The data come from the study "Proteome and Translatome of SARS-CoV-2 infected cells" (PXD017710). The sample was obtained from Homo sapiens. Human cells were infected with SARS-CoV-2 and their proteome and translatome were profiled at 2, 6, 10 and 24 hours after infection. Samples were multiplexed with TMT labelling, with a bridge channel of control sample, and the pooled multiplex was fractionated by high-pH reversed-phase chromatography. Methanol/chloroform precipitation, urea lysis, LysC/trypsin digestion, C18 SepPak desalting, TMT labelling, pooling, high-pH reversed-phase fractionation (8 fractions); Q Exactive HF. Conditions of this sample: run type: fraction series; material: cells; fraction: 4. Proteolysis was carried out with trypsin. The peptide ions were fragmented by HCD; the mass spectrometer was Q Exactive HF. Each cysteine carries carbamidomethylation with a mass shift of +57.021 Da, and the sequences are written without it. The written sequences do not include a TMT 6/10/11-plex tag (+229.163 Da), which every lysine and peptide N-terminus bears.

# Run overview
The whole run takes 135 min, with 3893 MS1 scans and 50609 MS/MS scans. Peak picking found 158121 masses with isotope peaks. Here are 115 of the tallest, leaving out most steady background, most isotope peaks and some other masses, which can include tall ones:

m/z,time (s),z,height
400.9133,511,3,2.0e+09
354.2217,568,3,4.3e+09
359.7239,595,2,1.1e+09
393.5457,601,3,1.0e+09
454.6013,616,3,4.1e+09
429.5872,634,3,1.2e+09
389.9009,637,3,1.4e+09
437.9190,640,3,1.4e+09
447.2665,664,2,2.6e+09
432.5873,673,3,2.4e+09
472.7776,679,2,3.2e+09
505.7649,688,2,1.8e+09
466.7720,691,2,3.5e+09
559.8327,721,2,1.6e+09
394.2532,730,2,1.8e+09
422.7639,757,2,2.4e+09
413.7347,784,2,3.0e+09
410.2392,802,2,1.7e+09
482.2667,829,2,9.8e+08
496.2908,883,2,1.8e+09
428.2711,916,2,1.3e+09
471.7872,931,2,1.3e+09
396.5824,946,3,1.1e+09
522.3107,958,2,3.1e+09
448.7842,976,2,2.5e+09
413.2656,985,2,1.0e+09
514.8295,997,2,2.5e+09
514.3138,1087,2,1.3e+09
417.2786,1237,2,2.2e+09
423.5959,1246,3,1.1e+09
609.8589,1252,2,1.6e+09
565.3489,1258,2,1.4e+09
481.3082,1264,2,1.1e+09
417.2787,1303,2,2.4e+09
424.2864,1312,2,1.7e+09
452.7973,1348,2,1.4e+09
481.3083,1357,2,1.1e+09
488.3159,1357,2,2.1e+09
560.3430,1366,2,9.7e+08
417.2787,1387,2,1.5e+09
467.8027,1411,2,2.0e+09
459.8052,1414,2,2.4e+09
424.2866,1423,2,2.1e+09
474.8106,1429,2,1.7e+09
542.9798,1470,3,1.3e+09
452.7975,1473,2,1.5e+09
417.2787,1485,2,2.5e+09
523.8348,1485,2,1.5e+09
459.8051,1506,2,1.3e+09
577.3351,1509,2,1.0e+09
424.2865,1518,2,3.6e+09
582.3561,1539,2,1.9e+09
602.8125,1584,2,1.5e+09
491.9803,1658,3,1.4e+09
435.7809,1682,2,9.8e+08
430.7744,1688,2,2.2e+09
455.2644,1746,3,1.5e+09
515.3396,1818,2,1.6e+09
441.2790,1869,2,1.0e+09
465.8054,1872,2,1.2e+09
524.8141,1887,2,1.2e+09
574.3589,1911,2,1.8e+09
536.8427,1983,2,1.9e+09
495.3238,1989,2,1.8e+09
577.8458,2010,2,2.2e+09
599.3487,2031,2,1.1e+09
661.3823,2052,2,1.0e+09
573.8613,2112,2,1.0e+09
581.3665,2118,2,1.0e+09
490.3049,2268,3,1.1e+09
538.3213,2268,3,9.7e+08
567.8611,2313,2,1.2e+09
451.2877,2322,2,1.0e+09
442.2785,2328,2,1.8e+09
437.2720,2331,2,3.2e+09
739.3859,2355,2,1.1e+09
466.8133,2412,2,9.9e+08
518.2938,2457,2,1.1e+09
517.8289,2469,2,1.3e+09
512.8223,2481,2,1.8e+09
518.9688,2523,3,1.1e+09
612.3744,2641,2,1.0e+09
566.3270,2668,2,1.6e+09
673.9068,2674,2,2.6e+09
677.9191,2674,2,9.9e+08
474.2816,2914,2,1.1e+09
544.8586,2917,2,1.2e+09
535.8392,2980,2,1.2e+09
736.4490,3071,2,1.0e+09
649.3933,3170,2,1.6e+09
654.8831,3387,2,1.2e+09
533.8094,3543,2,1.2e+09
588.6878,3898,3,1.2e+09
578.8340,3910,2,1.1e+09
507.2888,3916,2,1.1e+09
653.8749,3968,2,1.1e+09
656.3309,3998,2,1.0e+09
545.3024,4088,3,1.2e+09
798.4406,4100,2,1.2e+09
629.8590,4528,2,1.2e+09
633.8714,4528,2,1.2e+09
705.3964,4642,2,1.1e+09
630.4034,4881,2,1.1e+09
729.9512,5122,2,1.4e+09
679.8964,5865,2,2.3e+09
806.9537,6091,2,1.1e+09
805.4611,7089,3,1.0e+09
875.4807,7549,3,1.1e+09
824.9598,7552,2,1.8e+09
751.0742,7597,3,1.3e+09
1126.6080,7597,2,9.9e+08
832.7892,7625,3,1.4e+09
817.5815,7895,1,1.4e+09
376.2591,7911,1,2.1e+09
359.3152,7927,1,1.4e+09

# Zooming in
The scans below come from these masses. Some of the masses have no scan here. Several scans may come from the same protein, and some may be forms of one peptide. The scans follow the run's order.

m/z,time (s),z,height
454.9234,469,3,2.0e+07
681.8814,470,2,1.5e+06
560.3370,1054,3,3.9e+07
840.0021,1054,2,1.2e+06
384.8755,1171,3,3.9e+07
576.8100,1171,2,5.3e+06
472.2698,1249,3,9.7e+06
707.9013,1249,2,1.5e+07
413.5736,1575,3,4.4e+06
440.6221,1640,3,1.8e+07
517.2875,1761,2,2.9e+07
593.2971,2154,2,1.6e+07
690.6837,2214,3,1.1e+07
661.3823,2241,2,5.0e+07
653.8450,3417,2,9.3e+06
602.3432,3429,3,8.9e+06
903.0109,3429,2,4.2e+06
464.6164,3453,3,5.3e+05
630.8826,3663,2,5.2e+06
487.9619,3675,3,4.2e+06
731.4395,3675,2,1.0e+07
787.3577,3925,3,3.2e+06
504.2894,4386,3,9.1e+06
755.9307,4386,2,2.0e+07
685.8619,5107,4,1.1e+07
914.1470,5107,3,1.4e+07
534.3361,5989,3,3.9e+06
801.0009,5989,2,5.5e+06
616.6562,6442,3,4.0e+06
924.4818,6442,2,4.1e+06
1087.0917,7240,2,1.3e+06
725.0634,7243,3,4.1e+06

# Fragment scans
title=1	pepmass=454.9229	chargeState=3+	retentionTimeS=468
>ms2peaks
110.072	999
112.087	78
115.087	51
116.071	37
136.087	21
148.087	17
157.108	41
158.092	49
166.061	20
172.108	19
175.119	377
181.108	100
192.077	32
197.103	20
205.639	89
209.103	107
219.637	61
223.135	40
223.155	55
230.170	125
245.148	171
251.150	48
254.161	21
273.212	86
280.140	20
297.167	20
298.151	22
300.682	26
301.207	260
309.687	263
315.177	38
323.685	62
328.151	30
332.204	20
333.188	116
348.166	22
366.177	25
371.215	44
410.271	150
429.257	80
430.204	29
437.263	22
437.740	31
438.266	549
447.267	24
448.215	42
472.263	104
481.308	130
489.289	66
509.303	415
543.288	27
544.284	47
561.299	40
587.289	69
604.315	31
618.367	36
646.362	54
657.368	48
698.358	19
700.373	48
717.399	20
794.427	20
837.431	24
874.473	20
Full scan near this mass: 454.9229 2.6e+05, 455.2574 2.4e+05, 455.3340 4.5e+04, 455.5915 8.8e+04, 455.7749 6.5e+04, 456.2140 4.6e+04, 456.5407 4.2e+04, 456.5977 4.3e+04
Matched peaks:
175.12: y1 +R
489.29: y4 +TGR
245.15: y4²⁺
604.32: y5 +D
717.40: y6 +L
301.21: b1 +A
438.27: b2 +H
219.64: b2²⁺
509.30: b3 +A
646.36: b4 +H
323.69: b4²⁺
874.47: b6 +LD
437.74: b6²⁺
157.11: y1-H2O
158.09: y1-NH3
371.22: y3-NH3
472.26: y4-NH3
587.29: y5-NH3
700.37: y6-NH3
837.43: y7-NH3
273.21: a1
410.27: a2
481.31: a3
618.37: a4
181.11: int HA-CO
209.10: int HA
223.16: int HL-CO
251.15: int HL
297.17: int TGR-H2O
315.18: int TGR
366.18: int HLD
430.20: int DTGR
110.07: imm. H
112.09: imm. R-NH3
230.17: intact tag
Top candidate: AHAHLDTGRR [confident]
Protein: Neutral alpha-glucosidase AB (GANAB, Q14697)

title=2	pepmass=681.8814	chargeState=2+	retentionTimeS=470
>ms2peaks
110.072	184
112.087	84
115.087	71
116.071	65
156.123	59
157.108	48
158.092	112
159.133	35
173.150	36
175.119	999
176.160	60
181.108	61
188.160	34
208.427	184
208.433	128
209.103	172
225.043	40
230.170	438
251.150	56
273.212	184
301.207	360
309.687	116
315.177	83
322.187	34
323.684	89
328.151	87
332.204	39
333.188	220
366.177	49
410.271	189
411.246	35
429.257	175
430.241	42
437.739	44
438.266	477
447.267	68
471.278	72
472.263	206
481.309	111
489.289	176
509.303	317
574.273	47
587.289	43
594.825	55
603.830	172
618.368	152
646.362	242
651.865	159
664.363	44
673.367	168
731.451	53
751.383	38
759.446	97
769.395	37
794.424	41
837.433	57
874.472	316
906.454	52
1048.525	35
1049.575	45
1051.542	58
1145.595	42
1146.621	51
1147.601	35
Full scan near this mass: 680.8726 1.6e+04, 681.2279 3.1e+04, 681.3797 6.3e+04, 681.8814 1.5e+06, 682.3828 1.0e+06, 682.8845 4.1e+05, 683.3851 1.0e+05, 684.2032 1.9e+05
Same neutral mass as scan 1, at another charge and at about the same time. Recurring here: scan 1's b1, b2, b3, b4, b6, b6²⁺, y1 and y4.
Matched peaks:
175.12: y1 +R
489.29: y4 +TGR
301.21: b1 +A
438.27: b2 +H
509.30: b3 +A
646.36: b4 +H
759.45: b5 +L
874.47: b6 +D
437.74: b6²⁺
594.83: b9²⁺ +TGR
157.11: y1-H2O
158.09: y1-NH3
471.28: y4-H2O
472.26: y4-NH3
587.29: y5-NH3
837.43: y7-NH3
273.21: a1
410.27: a2
481.31: a3
618.37: a4
731.45: a5
673.37: precursor-NH3²⁺
181.11: int HA-CO
209.10: int HA
251.15: int HL
315.18: int TGR
322.19: int AHL
366.18: int HLD
110.07: imm. H
112.09: imm. R-NH3
230.17: intact tag
Top candidate: AHAHLDTGRR [confident]
Protein: Neutral alpha-glucosidase AB (GANAB, Q14697)

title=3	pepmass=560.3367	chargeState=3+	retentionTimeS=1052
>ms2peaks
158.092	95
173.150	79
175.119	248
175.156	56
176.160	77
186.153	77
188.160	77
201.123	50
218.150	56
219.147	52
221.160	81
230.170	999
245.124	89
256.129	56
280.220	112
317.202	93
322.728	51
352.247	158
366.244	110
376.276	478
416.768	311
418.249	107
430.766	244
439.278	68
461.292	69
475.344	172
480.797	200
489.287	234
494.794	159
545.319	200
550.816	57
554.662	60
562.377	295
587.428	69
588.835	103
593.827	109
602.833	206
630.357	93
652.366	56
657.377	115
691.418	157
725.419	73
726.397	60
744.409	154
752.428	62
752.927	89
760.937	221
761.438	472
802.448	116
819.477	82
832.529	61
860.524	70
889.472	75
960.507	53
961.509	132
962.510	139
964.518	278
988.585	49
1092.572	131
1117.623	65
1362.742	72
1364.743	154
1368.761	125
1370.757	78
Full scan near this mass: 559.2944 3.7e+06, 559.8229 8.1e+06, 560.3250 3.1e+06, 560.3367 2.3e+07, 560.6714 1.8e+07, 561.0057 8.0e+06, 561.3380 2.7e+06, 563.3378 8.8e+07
Matched peaks:
376.28: y1 +K
475.34: y2 +V
562.38: y3 +S
691.42: y4 +E
819.48: y5 +Q
1092.57: y8 +GSE
587.43: b1 +K
322.73: b2²⁺ +G
366.24: b3²⁺ +S
860.52: b4 +E
430.77: b4²⁺
988.59: b5 +Q
494.79: b5²⁺
1117.62: b6 +E
602.83: b7²⁺ +S
652.37: b8²⁺ +V
802.45: y5-NH3
593.83: b7-H2O²⁺
832.53: a4
554.66: precursor-NH3³⁺
230.17: intact tag
Top candidate: KGSEQESVK [confident]
Protein: cAMP-dependent protein kinase catalytic subunit alpha (PRKACA, P17612)

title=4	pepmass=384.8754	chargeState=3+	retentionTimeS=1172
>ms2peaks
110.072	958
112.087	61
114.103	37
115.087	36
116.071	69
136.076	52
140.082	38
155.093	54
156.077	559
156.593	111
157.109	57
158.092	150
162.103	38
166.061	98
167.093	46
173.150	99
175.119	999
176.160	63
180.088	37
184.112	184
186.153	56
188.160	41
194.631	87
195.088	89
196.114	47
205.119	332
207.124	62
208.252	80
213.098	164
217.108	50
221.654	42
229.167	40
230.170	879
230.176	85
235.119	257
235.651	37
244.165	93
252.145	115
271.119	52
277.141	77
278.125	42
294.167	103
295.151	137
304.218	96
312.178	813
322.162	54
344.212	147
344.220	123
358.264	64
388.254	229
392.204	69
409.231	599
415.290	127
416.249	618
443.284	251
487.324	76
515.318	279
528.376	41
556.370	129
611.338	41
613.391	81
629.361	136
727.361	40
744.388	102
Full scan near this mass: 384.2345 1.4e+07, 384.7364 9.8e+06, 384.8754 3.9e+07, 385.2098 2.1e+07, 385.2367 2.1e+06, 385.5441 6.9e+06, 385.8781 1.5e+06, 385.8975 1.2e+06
Matched peaks:
175.12: y1 +R
312.18: y2 +H
156.59: y2²⁺
409.23: y3 +P
205.12: y3²⁺
416.25: b1 +W
515.32: b2 +V
629.36: b3 +N
744.39: b4 +D
157.11: y1-H2O
158.09: y1-NH3
294.17: y2-H2O
295.15: y2-NH3
392.20: y3-NH3
727.36: b4-NH3
388.25: a1
487.32: a2
207.12: int PH-CO
235.12: int PH
110.07: imm. H
112.09: imm. R-NH3
230.17: intact tag
Top candidate: WVNDPHR [confident]
Protein: Golgi phosphoprotein 3 (GOLPH3, Q9H4A6)

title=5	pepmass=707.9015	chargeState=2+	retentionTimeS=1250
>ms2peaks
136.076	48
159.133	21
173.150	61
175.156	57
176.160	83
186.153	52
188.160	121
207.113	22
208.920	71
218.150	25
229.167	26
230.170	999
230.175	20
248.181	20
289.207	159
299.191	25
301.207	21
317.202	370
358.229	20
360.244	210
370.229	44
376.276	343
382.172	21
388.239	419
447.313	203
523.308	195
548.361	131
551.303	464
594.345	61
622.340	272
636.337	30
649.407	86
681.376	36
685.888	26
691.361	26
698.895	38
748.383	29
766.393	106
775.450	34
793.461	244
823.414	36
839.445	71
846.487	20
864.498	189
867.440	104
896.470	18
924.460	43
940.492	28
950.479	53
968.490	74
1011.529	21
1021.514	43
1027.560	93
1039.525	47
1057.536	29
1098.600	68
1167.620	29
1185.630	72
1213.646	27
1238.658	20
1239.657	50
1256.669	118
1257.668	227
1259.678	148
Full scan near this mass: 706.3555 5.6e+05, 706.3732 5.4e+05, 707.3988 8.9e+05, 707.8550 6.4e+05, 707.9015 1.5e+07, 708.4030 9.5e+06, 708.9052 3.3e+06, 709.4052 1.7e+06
Matched peaks:
376.28: y1 +K
447.31: y2 +A
548.36: y3 +T
649.41: y4 +T
793.46: y6 +SG
864.50: y7 +A
1027.56: y8 +Y
1098.60: y9 +A
317.20: b1 +S
388.24: b2 +A
551.30: b3 +Y
622.34: b4 +A
766.39: b6 +SG
867.44: b7 +T
968.49: b8 +T
1039.53: b9 +A
775.45: y6-H2O
846.49: y7-H2O
370.23: b2-H2O
691.36: b5-H2O
748.38: b6-H2O
950.48: b8-H2O
1021.51: b9-H2O
289.21: a1
360.24: a2
523.31: a3
594.35: a4
839.45: a7
940.49: a8
1011.53: a9
698.90: precursor-H2O²⁺
136.08: imm. Y
230.17: intact tag
Top candidate: SAYASGTTAK [confident]
Protein: Afadin (AFDN, P55196)

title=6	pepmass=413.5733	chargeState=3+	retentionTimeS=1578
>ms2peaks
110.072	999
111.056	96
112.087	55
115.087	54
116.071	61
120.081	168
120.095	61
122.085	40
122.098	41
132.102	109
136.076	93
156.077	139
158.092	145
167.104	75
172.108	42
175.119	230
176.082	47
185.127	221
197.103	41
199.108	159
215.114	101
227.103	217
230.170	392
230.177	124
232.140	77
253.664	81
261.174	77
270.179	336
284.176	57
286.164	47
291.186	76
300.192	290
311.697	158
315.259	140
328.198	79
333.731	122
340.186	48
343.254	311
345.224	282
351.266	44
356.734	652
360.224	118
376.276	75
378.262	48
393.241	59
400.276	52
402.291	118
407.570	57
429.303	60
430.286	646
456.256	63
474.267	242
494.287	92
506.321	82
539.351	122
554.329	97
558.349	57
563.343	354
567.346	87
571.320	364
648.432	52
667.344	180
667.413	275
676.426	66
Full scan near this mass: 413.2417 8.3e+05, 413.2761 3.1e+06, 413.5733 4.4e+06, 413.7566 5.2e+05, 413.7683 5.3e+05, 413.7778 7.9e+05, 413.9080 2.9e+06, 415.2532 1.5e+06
Matched peaks:
175.12: y1 +R
232.14: y2 +G
345.22: y3 +L
474.27: y4 +E
571.32: y5 +P
286.16: y5²⁺
343.25: b1 +L
430.29: b2 +S
567.35: b3 +H
284.18: b3²⁺
158.09: y1-NH3
215.11: y2-NH3
328.20: y3-NH3
456.26: y4-H2O
315.26: a1
402.29: a2
539.35: a3
407.57: precursor-H2O³⁺
199.11: int TP
227.10: int PE
340.19: int PEL
110.07: imm. H
112.09: imm. R-NH3
230.17: intact tag
Top candidate: LSHTPELGR [confident]
Protein: Putative RNA-binding protein 15B (RBM15B, Q8NDT2)

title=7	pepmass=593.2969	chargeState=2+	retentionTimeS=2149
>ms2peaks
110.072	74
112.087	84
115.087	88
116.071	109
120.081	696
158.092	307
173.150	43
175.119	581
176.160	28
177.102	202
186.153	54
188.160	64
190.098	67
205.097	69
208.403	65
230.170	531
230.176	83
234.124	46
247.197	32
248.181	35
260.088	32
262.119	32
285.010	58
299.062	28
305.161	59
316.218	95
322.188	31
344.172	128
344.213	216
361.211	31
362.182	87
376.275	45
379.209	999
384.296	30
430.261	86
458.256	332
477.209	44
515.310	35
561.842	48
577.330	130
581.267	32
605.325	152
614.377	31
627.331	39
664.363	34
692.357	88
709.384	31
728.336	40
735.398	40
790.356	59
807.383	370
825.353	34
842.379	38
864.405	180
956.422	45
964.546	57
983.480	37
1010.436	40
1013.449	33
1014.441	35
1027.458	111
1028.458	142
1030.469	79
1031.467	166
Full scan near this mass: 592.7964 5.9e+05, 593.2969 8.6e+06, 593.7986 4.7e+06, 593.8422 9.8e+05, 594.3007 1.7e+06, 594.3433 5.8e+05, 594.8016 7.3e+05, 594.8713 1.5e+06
Matched peaks:
175.12: y1 +R
322.19: y2 +F
379.21: y3 +G
581.27: y5 +SD
728.34: y6 +F
842.38: y7 +N
344.21: b1 +N
458.26: b2 +N
605.33: b3 +F
692.36: b4 +S
807.38: b5 +D
864.41: b6 +G
158.09: y1-NH3
305.16: y2-NH3
362.18: y3-NH3
477.21: y4-NH3
825.35: y7-NH3
790.36: b5-NH3
316.22: a1
430.26: a2
577.33: a3
664.36: a4
177.10: int GF-CO
205.10: int GF
234.12: int NF-CO
260.09: int SDG
262.12: int NF
112.09: imm. R-NH3
120.08: imm. F
230.17: intact tag
Top candidate: NNFSDGFR [confident]
Protein: Phosphatidylinositol-3-phosphatase SAC1 (SACM1L, Q9NTJ5)

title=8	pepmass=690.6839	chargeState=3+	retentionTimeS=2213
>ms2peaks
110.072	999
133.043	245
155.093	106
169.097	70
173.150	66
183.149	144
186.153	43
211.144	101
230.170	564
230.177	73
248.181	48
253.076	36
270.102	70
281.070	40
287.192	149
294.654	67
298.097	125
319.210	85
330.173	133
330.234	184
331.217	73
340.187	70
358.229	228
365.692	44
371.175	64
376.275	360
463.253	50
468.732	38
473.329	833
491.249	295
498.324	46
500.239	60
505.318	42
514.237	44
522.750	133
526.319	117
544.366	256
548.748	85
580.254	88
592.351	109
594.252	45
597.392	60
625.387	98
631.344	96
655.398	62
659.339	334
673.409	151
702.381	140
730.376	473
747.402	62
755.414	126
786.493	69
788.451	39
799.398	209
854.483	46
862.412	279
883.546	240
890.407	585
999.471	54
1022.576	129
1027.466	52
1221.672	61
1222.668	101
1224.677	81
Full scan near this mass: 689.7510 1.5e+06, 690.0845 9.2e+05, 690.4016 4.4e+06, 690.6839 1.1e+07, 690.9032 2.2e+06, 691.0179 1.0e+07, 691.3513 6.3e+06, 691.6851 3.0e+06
Matched peaks:
376.28: y1 +K
473.33: y2 +P
544.37: y3 +A
673.41: y4 +E
786.49: y5 +L
883.55: y6 +P
331.22: b1 +T
491.25: b2 +C
659.34: b4 +PA
730.38: b5 +A
890.41: b6 +C
1027.47: b7 +H
514.24: b7²⁺
594.25: b8²⁺ +C
655.40: y4-H2O
463.25: a2
631.34: a4
702.38: a5
862.41: a6
999.47: a7
169.10: int PA
183.15: int PL-CO
211.14: int PL
270.10: int CH-CO
298.10: int CH
340.19: int PLE
371.18: int CPL
110.07: imm. H
133.04: imm. C(cam)
230.17: intact tag
Top candidate: TCPAACHCPLEAPK [confident]
Protein: CCN family member 1 (CCN1, O00622)

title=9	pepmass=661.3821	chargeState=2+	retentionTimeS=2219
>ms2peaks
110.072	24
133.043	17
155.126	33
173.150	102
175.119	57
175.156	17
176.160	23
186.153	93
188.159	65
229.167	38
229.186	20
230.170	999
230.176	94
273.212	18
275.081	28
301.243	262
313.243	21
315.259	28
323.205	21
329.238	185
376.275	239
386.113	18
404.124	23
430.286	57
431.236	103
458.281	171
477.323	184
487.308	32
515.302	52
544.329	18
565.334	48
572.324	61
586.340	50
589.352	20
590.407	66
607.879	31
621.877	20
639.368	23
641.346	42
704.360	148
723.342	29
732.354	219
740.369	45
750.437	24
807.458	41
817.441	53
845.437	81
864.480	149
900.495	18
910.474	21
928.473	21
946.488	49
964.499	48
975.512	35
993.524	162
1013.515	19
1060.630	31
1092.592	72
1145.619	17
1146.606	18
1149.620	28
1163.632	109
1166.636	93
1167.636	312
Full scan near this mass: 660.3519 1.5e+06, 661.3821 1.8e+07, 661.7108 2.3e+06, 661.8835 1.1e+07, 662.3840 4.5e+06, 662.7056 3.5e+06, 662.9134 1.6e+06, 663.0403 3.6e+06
Matched peaks:
376.28: y1 +K
477.32: y2 +T
590.41: y3 +I
750.44: y4 +C
807.46: y5 +G
864.48: y6 +G
993.52: y7 +E
329.24: b1 +V
458.28: b2 +E
515.30: b3 +G
572.32: b4 +G
732.35: b5 +C
845.44: b6 +I
946.49: b7 +T
975.51: y7-H2O
928.47: b7-H2O
301.24: a1
430.29: a2
487.31: a3
544.33: a4
704.36: a5
817.44: a6
275.08: int GGC
404.12: int EGGC
133.04: imm. C(cam)
230.17: intact tag
Top candidate: VEGGCITK [fairly confident]; VEGGCLTK [doubtful]
Mass alone cannot separate the I and L versions.
Protein: CD151 antigen (CD151, P48509) (or a close relative)

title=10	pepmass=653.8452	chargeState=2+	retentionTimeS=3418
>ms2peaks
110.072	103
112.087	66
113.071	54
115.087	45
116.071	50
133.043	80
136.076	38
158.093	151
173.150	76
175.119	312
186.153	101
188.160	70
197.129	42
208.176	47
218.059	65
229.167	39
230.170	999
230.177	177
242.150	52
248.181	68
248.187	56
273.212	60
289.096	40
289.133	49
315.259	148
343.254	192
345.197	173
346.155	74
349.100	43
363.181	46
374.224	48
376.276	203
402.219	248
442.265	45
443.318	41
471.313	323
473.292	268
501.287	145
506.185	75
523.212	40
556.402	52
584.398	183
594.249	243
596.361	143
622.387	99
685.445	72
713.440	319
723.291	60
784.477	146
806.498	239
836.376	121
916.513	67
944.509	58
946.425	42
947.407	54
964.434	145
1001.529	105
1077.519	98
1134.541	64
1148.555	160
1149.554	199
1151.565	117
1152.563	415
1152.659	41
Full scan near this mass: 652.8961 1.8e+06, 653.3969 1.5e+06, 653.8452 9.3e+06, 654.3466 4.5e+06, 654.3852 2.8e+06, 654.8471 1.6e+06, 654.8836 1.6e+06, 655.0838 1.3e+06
Matched peaks:
175.12: y1 +R
363.18: y3 +GM
523.21: y4 +C
594.25: y5 +A
723.29: y6 +E
836.38: y7 +L
964.43: y8 +Q
343.25: b1 +L
471.31: b2 +Q
584.40: b3 +L
713.44: b4 +E
784.48: b5 +A
944.51: b6 +C
1001.53: b7 +G
158.09: y1-NH3
289.13: y2-NH3
346.16: y3-NH3
506.19: y4-NH3
946.43: y8-H2O
947.41: y8-NH3
315.26: a1
443.32: a2
556.40: a3
685.45: a4
916.51: a6
289.10: int ACG
349.10: int CGM
112.09: imm. R-NH3
133.04: imm. C(cam)
230.17: intact tag
Top candidate: LQLEACGMR [confident]
Protein: Golgi phosphoprotein 3 (GOLPH3, Q9H4A6)

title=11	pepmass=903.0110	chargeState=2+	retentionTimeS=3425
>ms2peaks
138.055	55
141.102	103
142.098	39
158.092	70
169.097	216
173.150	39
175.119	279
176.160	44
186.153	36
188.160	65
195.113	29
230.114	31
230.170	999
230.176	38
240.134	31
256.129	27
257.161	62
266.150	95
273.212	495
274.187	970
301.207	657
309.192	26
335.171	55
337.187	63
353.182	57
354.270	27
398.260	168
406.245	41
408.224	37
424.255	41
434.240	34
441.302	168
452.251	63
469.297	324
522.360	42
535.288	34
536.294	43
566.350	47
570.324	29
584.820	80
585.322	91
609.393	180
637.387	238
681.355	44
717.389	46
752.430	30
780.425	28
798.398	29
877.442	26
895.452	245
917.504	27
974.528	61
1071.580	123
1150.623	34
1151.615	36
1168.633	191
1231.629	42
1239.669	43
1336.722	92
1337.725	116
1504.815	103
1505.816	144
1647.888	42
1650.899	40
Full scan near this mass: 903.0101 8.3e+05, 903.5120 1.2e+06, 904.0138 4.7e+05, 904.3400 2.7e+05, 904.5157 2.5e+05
Matched peaks:
175.12: y1 +R
274.19: y2 +V
717.39: y6
917.50: y8 +TV
974.53: y9 +G
1071.58: y10 +P
536.29: y10²⁺
1168.63: y11 +P
584.82: y11²⁺
1239.67: y12 +A
1336.72: y13 +P
1504.82: y15 +PA
301.21: b1 +A
398.26: b2 +P
469.30: b3 +A
566.35: b4 +P
637.39: b5 +A
158.09: y1-NH3
257.16: y2-NH3
1150.62: y11-H2O
1151.62: y11-NH3
273.21: a1
441.30: a3
609.39: a5
141.10: int PA-CO
169.10: int PA
195.11: int PP
230.11: int TQ
240.13: int APA
256.13: int PGT
266.15: int PAP
337.19: int PAPA
353.18: int PPGT
434.24: int PAPAP
452.25: int PPGTV
230.17: intact tag
585.32: y11²⁺ 13C
1337.73: y13 13C
1505.82: y15 13C
Top candidate: APAPAPPGTVTQVDVR [confident]
Protein: Epidermal growth factor receptor kinase substrate 8 (EPS8, Q12929)

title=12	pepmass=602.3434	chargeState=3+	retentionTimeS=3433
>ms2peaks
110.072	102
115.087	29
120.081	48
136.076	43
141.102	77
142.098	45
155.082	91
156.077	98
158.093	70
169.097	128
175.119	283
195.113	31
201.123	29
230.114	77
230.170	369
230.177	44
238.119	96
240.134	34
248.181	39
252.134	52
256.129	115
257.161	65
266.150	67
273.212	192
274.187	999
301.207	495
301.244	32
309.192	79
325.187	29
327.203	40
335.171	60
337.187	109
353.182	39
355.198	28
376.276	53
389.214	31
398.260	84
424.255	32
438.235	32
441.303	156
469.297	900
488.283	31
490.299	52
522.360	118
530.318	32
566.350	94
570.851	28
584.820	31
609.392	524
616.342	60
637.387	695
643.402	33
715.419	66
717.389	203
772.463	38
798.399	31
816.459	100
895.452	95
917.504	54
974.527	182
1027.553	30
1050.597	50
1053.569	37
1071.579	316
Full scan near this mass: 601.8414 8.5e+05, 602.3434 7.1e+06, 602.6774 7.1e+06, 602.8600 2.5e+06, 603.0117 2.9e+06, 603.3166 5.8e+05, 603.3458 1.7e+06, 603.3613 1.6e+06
The same neutral mass as scan 11, at another charge and at about the same time. Recurring here: scan 11's b5, y1, y2, y6, y8, y9, y10 and y11²⁺.
Matched peaks:
175.12: y1 +R
274.19: y2 +V
389.21: y3 +D
195.11: y3²⁺
488.28: y4 +V
616.34: y5 +Q
717.39: y6 +T
816.46: y7 +V
917.50: y8 +T
974.53: y9 +G
1071.58: y10 +P
584.82: y11²⁺ +P
301.21: b1 +A
398.26: b2 +P
469.30: b3 +A
566.35: b4 +P
637.39: b5 +A
158.09: y1-NH3
257.16: y2-NH3
1053.57: y10-H2O
273.21: a1
441.30: a3
609.39: a5
141.10: int PA-CO
155.08: int PG
169.10: int PA
201.12: int TV
230.11: int TQ
238.12: int PGT-H2O
240.13: int APA
252.13: int PPG
256.13: int PGT
266.15: int PAP
337.19: int PAPA
353.18: int PPGT
355.20: int PGTV
230.17: intact tag
Top candidate: APAPAPPGTVTQVDVR [confident]
Protein: Epidermal growth factor receptor kinase substrate 8 (EPS8, Q12929)

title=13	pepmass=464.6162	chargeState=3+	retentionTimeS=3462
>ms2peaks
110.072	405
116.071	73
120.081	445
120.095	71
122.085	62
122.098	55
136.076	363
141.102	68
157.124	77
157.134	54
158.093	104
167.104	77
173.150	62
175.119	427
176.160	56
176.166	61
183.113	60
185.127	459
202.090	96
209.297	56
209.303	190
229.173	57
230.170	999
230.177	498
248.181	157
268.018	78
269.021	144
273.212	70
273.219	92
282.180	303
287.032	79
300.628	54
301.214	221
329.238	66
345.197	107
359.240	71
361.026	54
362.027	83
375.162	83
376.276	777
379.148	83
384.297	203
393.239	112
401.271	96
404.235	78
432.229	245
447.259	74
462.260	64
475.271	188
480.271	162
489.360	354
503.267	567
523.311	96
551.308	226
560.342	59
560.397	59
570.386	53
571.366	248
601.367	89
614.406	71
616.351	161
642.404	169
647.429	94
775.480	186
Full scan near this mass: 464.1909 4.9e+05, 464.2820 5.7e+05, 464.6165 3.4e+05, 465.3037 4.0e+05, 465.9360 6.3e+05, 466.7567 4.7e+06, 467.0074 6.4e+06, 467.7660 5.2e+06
Matched peaks:
376.28: y1 +K
489.36: y2 +L
560.40: y3 +A
647.43: y4 +S
345.20: b1 +D
432.23: b2 +S
503.27: b3 +A
616.35: b4 +L
404.24: a2
475.27: a3
230.17: intact tag
Top candidate: DSALQSALK isolated at M+1 [confident]
Protein: Pentatricopeptide repeat-containing protein 1, mitochondrial (PTCD1, O75127)

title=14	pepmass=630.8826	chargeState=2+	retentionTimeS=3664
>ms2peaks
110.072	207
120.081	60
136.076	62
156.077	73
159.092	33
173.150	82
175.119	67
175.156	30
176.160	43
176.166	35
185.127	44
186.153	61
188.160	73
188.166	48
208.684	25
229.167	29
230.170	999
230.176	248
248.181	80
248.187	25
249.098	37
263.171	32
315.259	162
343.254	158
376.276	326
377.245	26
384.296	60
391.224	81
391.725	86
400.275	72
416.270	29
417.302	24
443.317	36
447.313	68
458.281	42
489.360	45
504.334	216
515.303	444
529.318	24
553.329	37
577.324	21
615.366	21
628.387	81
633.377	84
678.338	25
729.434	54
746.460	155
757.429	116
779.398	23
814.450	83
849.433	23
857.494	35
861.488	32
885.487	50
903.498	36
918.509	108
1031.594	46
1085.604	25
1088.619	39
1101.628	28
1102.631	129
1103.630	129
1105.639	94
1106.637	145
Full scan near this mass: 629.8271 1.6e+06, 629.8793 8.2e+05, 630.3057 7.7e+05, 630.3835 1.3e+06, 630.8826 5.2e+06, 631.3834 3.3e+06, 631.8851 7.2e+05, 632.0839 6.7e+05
Matched peaks:
376.28: y1 +K
447.31: y2 +A
504.33: y3 +G
633.38: y4 +E
746.46: y5 +L
861.49: y6 +D
918.51: y7 +G
343.25: b1 +L
400.28: b2 +G
515.30: b3 +D
628.39: b4 +L
757.43: b5 +E
814.45: b6 +G
885.49: b7 +A
615.37: y4-H2O
729.43: y5-NH3
315.26: a1
857.49: a7
230.17: intact tag
Top candidate: LGDLEGAK [confident]
Protein: Pentatricopeptide repeat-containing protein 1, mitochondrial (PTCD1, O75127)

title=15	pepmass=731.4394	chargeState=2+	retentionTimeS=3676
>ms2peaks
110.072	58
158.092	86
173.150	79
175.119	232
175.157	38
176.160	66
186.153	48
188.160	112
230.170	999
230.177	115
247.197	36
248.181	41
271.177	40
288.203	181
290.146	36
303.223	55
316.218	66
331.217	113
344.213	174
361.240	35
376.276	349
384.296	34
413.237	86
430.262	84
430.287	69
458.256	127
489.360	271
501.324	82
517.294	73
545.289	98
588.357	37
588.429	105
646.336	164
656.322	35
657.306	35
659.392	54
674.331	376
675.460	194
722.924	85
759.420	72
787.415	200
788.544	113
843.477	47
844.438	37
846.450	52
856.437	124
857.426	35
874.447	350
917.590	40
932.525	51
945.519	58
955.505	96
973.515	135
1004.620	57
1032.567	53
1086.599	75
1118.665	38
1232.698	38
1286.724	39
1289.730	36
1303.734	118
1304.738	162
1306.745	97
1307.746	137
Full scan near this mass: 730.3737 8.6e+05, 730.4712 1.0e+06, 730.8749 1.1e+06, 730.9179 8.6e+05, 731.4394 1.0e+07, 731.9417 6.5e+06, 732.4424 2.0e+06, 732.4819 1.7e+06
Matched peaks:
376.28: y1 +K
489.36: y2 +L
588.43: y3 +V
675.46: y4 +S
788.54: y5 +L
917.59: y6 +E
1004.62: y7 +S
1118.67: y8 +N
344.21: b1 +N
458.26: b2 +N
545.29: b3 +S
674.33: b4 +E
787.42: b5 +L
874.45: b6 +S
973.52: b7 +V
1086.60: b8 +L
656.32: b4-H2O
657.31: b4-NH3
856.44: b6-H2O
857.43: b6-NH3
955.51: b7-H2O
316.22: a1
430.26: a2
517.29: a3
646.34: a4
759.42: a5
846.45: a6
945.52: a7
722.92: precursor-NH3²⁺
230.17: intact tag
Top candidate: NNSELSVLK [confident]
Protein: Epidermal growth factor receptor kinase substrate 8 (EPS8, Q12929)

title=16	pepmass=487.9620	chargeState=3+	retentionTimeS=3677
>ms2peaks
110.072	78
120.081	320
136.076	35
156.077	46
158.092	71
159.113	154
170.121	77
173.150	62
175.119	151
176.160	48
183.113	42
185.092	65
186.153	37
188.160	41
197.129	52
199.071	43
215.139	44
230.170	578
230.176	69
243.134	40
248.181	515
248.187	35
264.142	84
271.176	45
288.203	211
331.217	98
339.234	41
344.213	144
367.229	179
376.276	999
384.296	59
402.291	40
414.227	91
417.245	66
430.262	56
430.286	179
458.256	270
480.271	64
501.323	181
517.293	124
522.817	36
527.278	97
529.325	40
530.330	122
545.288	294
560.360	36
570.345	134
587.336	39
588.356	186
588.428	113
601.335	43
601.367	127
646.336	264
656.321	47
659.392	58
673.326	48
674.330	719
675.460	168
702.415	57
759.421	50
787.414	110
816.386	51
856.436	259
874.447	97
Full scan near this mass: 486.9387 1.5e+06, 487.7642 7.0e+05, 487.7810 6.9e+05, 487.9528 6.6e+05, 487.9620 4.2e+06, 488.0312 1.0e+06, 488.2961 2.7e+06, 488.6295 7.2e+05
Same neutral mass as scan 15, in a different charge state and at about the same time. The peaks in common include scan 15's b2, b3, b4, b5, b6, y1, y3 and y4.
Matched peaks:
376.28: y1 +K
588.43: y3 +VL
675.46: y4 +S
344.21: b1 +N
458.26: b2 +N
545.29: b3 +S
674.33: b4 +E
787.41: b5 +L
874.45: b6 +S
527.28: b3-H2O
656.32: b4-H2O
856.44: b6-H2O
430.26: a2
517.29: a3
646.34: a4
759.42: a5
215.14: int EL-CO
243.13: int EL
230.17: intact tag
Top candidate: NNSELSVLK [confident]
Protein: Epidermal growth factor receptor kinase substrate 8 (EPS8, Q12929)

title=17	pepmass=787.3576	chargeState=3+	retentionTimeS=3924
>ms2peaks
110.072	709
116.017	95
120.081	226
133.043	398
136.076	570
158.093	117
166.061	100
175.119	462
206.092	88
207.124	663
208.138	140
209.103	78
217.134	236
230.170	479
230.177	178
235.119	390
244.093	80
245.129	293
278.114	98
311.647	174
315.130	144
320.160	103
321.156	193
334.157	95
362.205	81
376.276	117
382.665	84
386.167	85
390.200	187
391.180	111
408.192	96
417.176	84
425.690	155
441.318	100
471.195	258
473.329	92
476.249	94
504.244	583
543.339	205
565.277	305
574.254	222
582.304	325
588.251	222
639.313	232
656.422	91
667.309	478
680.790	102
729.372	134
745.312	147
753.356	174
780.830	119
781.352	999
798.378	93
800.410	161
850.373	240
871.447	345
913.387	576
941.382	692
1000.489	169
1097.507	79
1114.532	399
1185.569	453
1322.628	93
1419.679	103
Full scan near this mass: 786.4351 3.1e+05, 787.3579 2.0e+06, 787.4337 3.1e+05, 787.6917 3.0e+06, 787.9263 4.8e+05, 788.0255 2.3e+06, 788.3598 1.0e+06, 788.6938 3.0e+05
Matched peaks:
175.12: y1 +R
582.30: y4 +PFY
729.37: y5 +F
800.41: y6 +A
871.45: y7 +A
1000.49: y8 +E
1114.53: y9 +N
1185.57: y10 +A
1322.63: y11 +H
1419.68: y12 +P
390.20: b1 +C
504.24: b2 +N
667.31: b3 +Y
781.35: b4 +N
941.38: b5 +C
588.25: b7²⁺ +PH
680.79: b9²⁺ +AN
745.31: b10²⁺ +E
780.83: b11²⁺ +A
158.09: y1-NH3
321.16: y2-NH3
565.28: y4-NH3
1097.51: y9-NH3
362.21: a1
476.25: a2
639.31: a3
753.36: a4
913.39: a5
207.12: int PH-CO
209.10: int HA
217.13: int FP-CO
235.12: int PH
244.09: int NE
245.13: int FP
278.11: int NY
315.13: int ANE
386.17: int ANEA
408.19: int PFY
110.07: imm. H
120.08: imm. F
133.04: imm. C(cam)
136.08: imm. Y
230.17: intact tag
Top candidate: CNYNCPHANEAAFPFYR [confident]
Protein: CCN family member 1 (CCN1, O00622)

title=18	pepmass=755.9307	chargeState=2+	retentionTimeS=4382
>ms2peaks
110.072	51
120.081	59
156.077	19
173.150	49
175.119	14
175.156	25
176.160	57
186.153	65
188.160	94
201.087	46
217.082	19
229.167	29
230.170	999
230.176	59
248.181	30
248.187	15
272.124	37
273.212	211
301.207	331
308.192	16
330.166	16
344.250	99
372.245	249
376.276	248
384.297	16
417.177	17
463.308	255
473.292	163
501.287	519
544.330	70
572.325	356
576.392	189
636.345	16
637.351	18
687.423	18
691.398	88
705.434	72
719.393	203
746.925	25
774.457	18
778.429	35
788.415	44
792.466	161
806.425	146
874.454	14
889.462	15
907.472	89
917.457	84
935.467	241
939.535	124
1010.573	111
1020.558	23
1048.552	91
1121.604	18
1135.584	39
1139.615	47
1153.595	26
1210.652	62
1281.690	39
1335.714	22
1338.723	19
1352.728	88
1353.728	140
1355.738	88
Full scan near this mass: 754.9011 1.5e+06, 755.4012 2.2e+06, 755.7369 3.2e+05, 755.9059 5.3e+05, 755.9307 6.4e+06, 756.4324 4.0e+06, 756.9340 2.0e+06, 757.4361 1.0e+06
Matched peaks:
376.28: y1 +K
463.31: y2 +S
576.39: y3 +L
705.43: y4 +E
792.47: y5 +S
939.54: y6 +F
1010.57: y7 +A
1139.62: y8 +E
1210.65: y9 +A
301.21: b1 +A
372.25: b2 +A
501.29: b3 +E
572.33: b4 +A
719.39: b5 +F
806.43: b6 +S
935.47: b7 +E
1048.55: b8 +L
1135.58: b9 +S
687.42: y4-H2O
774.46: y5-H2O
1121.60: y8-H2O
788.42: b6-H2O
917.46: b7-H2O
273.21: a1
344.25: a2
473.29: a3
544.33: a4
691.40: a5
778.43: a6
907.47: a7
1020.56: a8
746.93: precursor-H2O²⁺
201.09: int AE
217.08: int SE
272.12: int AEA
330.17: int SEL
120.08: imm. F
230.17: intact tag
Top candidate: AAEAFSELSK [confident]
Protein: Epidermal growth factor receptor kinase substrate 8 (EPS8, Q12929)

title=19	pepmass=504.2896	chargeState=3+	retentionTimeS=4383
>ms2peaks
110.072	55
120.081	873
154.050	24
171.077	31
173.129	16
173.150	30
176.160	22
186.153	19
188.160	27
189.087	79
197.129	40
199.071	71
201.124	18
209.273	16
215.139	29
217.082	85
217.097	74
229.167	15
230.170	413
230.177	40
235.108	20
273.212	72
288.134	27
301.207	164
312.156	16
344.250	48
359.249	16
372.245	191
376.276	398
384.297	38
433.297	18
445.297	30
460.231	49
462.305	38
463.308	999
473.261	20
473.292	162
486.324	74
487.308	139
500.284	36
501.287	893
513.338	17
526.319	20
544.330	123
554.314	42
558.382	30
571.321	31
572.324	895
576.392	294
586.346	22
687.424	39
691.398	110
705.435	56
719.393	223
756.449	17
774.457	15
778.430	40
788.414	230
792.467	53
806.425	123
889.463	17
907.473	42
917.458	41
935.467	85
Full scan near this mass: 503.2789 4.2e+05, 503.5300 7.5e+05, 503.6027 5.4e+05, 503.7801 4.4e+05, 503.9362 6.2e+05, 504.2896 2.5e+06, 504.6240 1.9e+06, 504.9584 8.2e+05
The same neutral mass as scan 18, in a different charge state and at about the same time. Shared peaks include that scan's b5, b6, b7, y1, y2, y3, y4 and y5.
Matched peaks:
376.28: y1 +K
463.31: y2 +S
576.39: y3 +L
705.44: y4 +E
792.47: y5 +S
301.21: b1 +A
372.25: b2 +A
501.29: b3 +E
572.32: b4 +A
719.39: b5 +F
806.43: b6 +S
935.47: b7 +E
359.25: y1-NH3
445.30: y2-H2O
558.38: y3-H2O
687.42: y4-H2O
774.46: y5-H2O
554.31: b4-H2O
788.41: b6-H2O
917.46: b7-H2O
273.21: a1
344.25: a2
473.29: a3
544.33: a4
691.40: a5
778.43: a6
907.47: a7
173.13: int LS-CO
189.09: int SE-CO
199.07: int SE-H2O
201.12: int LS
217.08: int SE
217.10: int FS-H2O
235.11: int FS
120.08: imm. F
230.17: intact tag
Top candidate: AAEAFSELSK [confident]
Protein: Epidermal growth factor receptor kinase substrate 8 (EPS8, Q12929)

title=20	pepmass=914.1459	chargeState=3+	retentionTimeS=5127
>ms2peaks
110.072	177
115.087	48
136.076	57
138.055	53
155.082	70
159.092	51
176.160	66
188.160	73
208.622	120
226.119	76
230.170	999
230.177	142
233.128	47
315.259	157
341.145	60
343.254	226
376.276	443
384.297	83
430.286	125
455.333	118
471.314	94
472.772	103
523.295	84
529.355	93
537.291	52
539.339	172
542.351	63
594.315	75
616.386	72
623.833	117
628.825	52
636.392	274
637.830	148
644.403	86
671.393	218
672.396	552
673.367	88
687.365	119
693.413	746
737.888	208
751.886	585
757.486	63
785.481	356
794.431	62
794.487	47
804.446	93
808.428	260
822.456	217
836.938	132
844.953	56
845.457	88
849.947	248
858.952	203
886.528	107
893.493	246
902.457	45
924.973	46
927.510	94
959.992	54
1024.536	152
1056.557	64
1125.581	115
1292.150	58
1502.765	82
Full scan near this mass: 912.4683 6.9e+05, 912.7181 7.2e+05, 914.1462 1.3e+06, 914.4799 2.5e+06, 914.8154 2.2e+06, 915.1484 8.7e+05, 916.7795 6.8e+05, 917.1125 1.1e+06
Matched peaks:
376.28: y1 +K
539.34: y2 +Y
636.39: y3 +P
693.41: y4 +G
822.46: y5 +E
893.49: y6 +A
1024.54: y7 +M
1125.58: y8 +T
343.25: b1 +L
430.29: b2 +S
529.36: b3 +V
616.39: b4 +S
472.77: b7²⁺ +GRD
537.29: b8²⁺ +E
594.32: b9²⁺ +N
637.83: b10²⁺ +S
687.37: b11²⁺ +V
1502.77: b12 +E
751.89: b12²⁺
808.43: b13²⁺ +L
858.95: b14²⁺ +T
959.99: b16²⁺ +MA
804.45: y5-H2O
927.51: b7-NH3
1056.56: b8-NH3
628.83: b10-H2O²⁺
849.95: b14-H2O²⁺
315.26: a1
155.08: int GP
136.08: imm. Y
230.17: intact tag
Top candidate: LSVSGRDENSVELTMAEGPYK [confident]
Protein: Neutral alpha-glucosidase AB (GANAB, Q14697)

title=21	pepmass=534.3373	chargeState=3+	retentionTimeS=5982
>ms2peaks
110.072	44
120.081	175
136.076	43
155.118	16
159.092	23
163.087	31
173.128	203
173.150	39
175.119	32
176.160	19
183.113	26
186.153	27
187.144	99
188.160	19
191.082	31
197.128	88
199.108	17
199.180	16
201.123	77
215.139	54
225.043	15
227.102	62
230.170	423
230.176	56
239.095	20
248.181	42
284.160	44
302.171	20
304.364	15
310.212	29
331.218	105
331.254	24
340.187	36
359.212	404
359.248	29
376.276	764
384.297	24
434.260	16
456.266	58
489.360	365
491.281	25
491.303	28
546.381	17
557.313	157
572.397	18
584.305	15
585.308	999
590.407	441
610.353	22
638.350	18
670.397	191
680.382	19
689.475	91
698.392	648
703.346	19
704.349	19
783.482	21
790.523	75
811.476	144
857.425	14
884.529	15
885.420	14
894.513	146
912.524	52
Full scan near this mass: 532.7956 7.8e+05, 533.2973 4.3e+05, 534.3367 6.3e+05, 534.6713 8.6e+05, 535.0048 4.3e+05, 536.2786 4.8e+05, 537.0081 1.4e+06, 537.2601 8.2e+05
Matched peaks:
376.28: y1 +K
489.36: y2 +L
590.41: y3 +T
689.48: y4 +V
790.52: y5 +T
359.21: b1 +E
456.27: b2 +P
585.31: b3 +E
698.39: b4 +I
811.48: b5 +I
912.52: b6 +T
359.25: y1-NH3
572.40: y3-H2O
680.38: b4-H2O
894.51: b6-H2O
331.22: a1
557.31: a3
670.40: a4
783.48: a5
884.53: a6
173.13: int TV-CO
183.11: int TV-H2O
187.14: int IT-CO
197.13: int IT-H2O
199.11: int PE-CO
201.12: int TV
215.14: int IT
227.10: int PE
284.16: int TVT-H2O
302.17: int TVT
340.19: int PEI
230.17: intact tag
Top candidate: EPEIITVTLK [confident]
Protein: Afadin (AFDN, P55196)

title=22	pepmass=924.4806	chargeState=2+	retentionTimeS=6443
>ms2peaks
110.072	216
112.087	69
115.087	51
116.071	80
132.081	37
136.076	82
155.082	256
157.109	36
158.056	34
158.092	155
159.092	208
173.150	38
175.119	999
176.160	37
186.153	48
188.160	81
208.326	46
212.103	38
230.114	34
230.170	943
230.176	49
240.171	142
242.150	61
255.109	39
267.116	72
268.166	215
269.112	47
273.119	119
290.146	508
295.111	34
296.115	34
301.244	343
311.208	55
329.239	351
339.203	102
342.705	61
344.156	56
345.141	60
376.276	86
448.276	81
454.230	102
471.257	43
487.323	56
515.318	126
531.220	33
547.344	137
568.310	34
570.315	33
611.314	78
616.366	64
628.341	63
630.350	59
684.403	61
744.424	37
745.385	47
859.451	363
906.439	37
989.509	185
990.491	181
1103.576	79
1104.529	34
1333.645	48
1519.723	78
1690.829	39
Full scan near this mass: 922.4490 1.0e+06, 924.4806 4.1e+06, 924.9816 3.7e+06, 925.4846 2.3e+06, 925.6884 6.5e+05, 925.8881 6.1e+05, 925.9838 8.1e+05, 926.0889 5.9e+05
Matched peaks:
175.12: y1 +R
290.15: y2 +D
745.39: y6
989.51: y8 +MI
1104.53: y9 +D
1333.65: y11 +TQ
1519.72: y12 +W
329.24: b1 +V
515.32: b2 +W
616.37: b3 +T
744.42: b4 +Q
859.45: b5 +D
990.49: b6 +M
1103.58: b7 +I
157.11: y1-H2O
158.09: y1-NH3
273.12: y2-NH3
301.24: a1
487.32: a2
212.10: int TQ-H2O
230.11: int TQ
242.15: int LQ
345.14: int TQD
531.22: int WTQD
112.09: imm. R-NH3
159.09: imm. W
230.17: intact tag
Top candidate: VWTQDMILQVDDR [confident]
Protein: Epidermal growth factor receptor kinase substrate 8 (EPS8, Q12929)

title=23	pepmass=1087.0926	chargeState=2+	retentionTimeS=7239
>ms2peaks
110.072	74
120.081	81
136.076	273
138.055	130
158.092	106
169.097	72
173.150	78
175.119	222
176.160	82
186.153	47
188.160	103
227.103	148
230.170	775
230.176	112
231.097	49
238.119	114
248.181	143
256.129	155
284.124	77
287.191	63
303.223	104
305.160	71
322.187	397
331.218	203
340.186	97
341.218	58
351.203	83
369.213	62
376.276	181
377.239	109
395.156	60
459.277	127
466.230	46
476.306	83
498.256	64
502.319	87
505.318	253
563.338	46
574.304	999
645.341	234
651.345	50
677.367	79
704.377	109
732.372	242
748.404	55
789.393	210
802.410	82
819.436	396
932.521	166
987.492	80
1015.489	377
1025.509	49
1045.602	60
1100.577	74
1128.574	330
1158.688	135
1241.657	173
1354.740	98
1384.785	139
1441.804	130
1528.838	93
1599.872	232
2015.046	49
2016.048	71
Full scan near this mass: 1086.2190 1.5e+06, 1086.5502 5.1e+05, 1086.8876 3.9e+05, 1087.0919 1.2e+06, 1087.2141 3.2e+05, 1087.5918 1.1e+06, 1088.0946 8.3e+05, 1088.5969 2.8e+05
Matched peaks:
175.12: y1 +R
322.19: y2 +F
651.35: y5 +SIE
819.44: y7 +PA
932.52: y8 +L
1045.60: y9 +I
1158.69: y10 +L
1384.79: y12 +PE
1441.80: y13 +G
1528.84: y14 +S
1599.87: y15 +A
331.22: b1 +T
459.28: b2 +Q
574.30: b3 +D
645.34: b4 +A
732.37: b5 +S
789.39: b6 +G
1015.49: b8 +PE
1128.57: b9 +L
1241.66: b10 +I
1354.74: b11 +L
158.09: y1-NH3
305.16: y2-NH3
704.38: y6-H2O
802.41: y7-NH3
303.22: a1
987.49: a8
1100.58: a9
169.10: int PA
227.10: int PE
238.12: int PAS-H2O
256.13: int PAS
284.12: int GPE
340.19: int PEL
369.21: int LPAS
498.26: int PASIE
120.08: imm. F
230.17: intact tag
Top candidate: TQDASGPELILPASIEFR [confident]
Protein: Afadin (AFDN, P55196)

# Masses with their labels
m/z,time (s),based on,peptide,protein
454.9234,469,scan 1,AHAHLDTGRR,GANAB
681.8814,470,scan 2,AHAHLDTGRR,GANAB
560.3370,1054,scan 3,KGSEQESVK,PRKACA
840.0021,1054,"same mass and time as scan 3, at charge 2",KGSEQESVK,PRKACA
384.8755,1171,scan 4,WVNDPHR,GOLPH3
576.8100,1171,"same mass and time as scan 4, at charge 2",WVNDPHR,GOLPH3
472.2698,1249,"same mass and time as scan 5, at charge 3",SAYASGTTAK,AFDN
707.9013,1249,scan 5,SAYASGTTAK,AFDN
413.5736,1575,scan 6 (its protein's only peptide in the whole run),LSHTPELGR,RBM15B (rests on one peptide)
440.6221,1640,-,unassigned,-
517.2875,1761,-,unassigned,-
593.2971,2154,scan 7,NNFSDGFR,SACM1L
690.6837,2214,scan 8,TCPAACHCPLEAPK,CCN1
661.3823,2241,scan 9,VEGGCITK,CD151 (or a close relative)
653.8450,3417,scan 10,LQLEACGMR,GOLPH3
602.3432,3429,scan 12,APAPAPPGTVTQVDVR,EPS8
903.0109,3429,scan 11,APAPAPPGTVTQVDVR,EPS8
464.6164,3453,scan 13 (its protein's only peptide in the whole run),DSALQSALK isolated at M+1,PTCD1 (rests on one peptide)
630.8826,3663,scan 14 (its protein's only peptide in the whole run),LGDLEGAK,PTCD1 (rests on one peptide)
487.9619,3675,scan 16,NNSELSVLK,EPS8
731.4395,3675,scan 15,NNSELSVLK,EPS8
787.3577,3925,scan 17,CNYNCPHANEAAFPFYR,CCN1
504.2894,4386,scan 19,AAEAFSELSK,EPS8
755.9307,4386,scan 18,AAEAFSELSK,EPS8
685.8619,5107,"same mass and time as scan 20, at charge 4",LSVSGRDENSVELTMAEGPYK,GANAB
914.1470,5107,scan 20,LSVSGRDENSVELTMAEGPYK,GANAB
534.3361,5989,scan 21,EPEIITVTLK,AFDN
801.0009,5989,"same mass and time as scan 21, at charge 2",EPEIITVTLK,AFDN
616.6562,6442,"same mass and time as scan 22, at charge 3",VWTQDMILQVDDR,EPS8
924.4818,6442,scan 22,VWTQDMILQVDDR,EPS8
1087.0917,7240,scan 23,TQDASGPELILPASIEFR,AFDN
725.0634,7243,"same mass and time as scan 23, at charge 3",TQDASGPELILPASIEFR,AFDN

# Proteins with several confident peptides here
- Scans 1, 2 and 20: 2 peptides of Neutral alpha-glucosidase AB (GANAB, Q14697). These scans cover residues 128-148 and 675-684 of its 944 residues.
- Scans 4 and 10: 2 peptides of Golgi phosphoprotein 3 (GOLPH3, Q9H4A6). These scans cover residues 103-111 and 225-231 of its 298 residues.
- Scans 5, 21 and 23: 3 peptides of Afadin (AFDN, P55196). These scans cover residues 591-608, 1004-1013 and 1187-1196 of its 1824 residues.
- Scans 8 and 17: 2 peptides of CCN family member 1 (CCN1, O00622). These scans cover residues 25-38 and 355-371 of its 381 residues.
- Scans 11, 12, 15, 16, 18, 19 and 22: 4 peptides of Epidermal growth factor receptor kinase substrate 8 (EPS8, Q12929). These scans cover residues 100-112, 215-230, 290-299 and 546-554 of its 822 residues.
- Scans 13 and 14: 2 peptides of Pentatricopeptide repeat-containing protein 1, mitochondrial (PTCD1, O75127). These scans cover residues 225-233 and 533-540 of its 700 residues.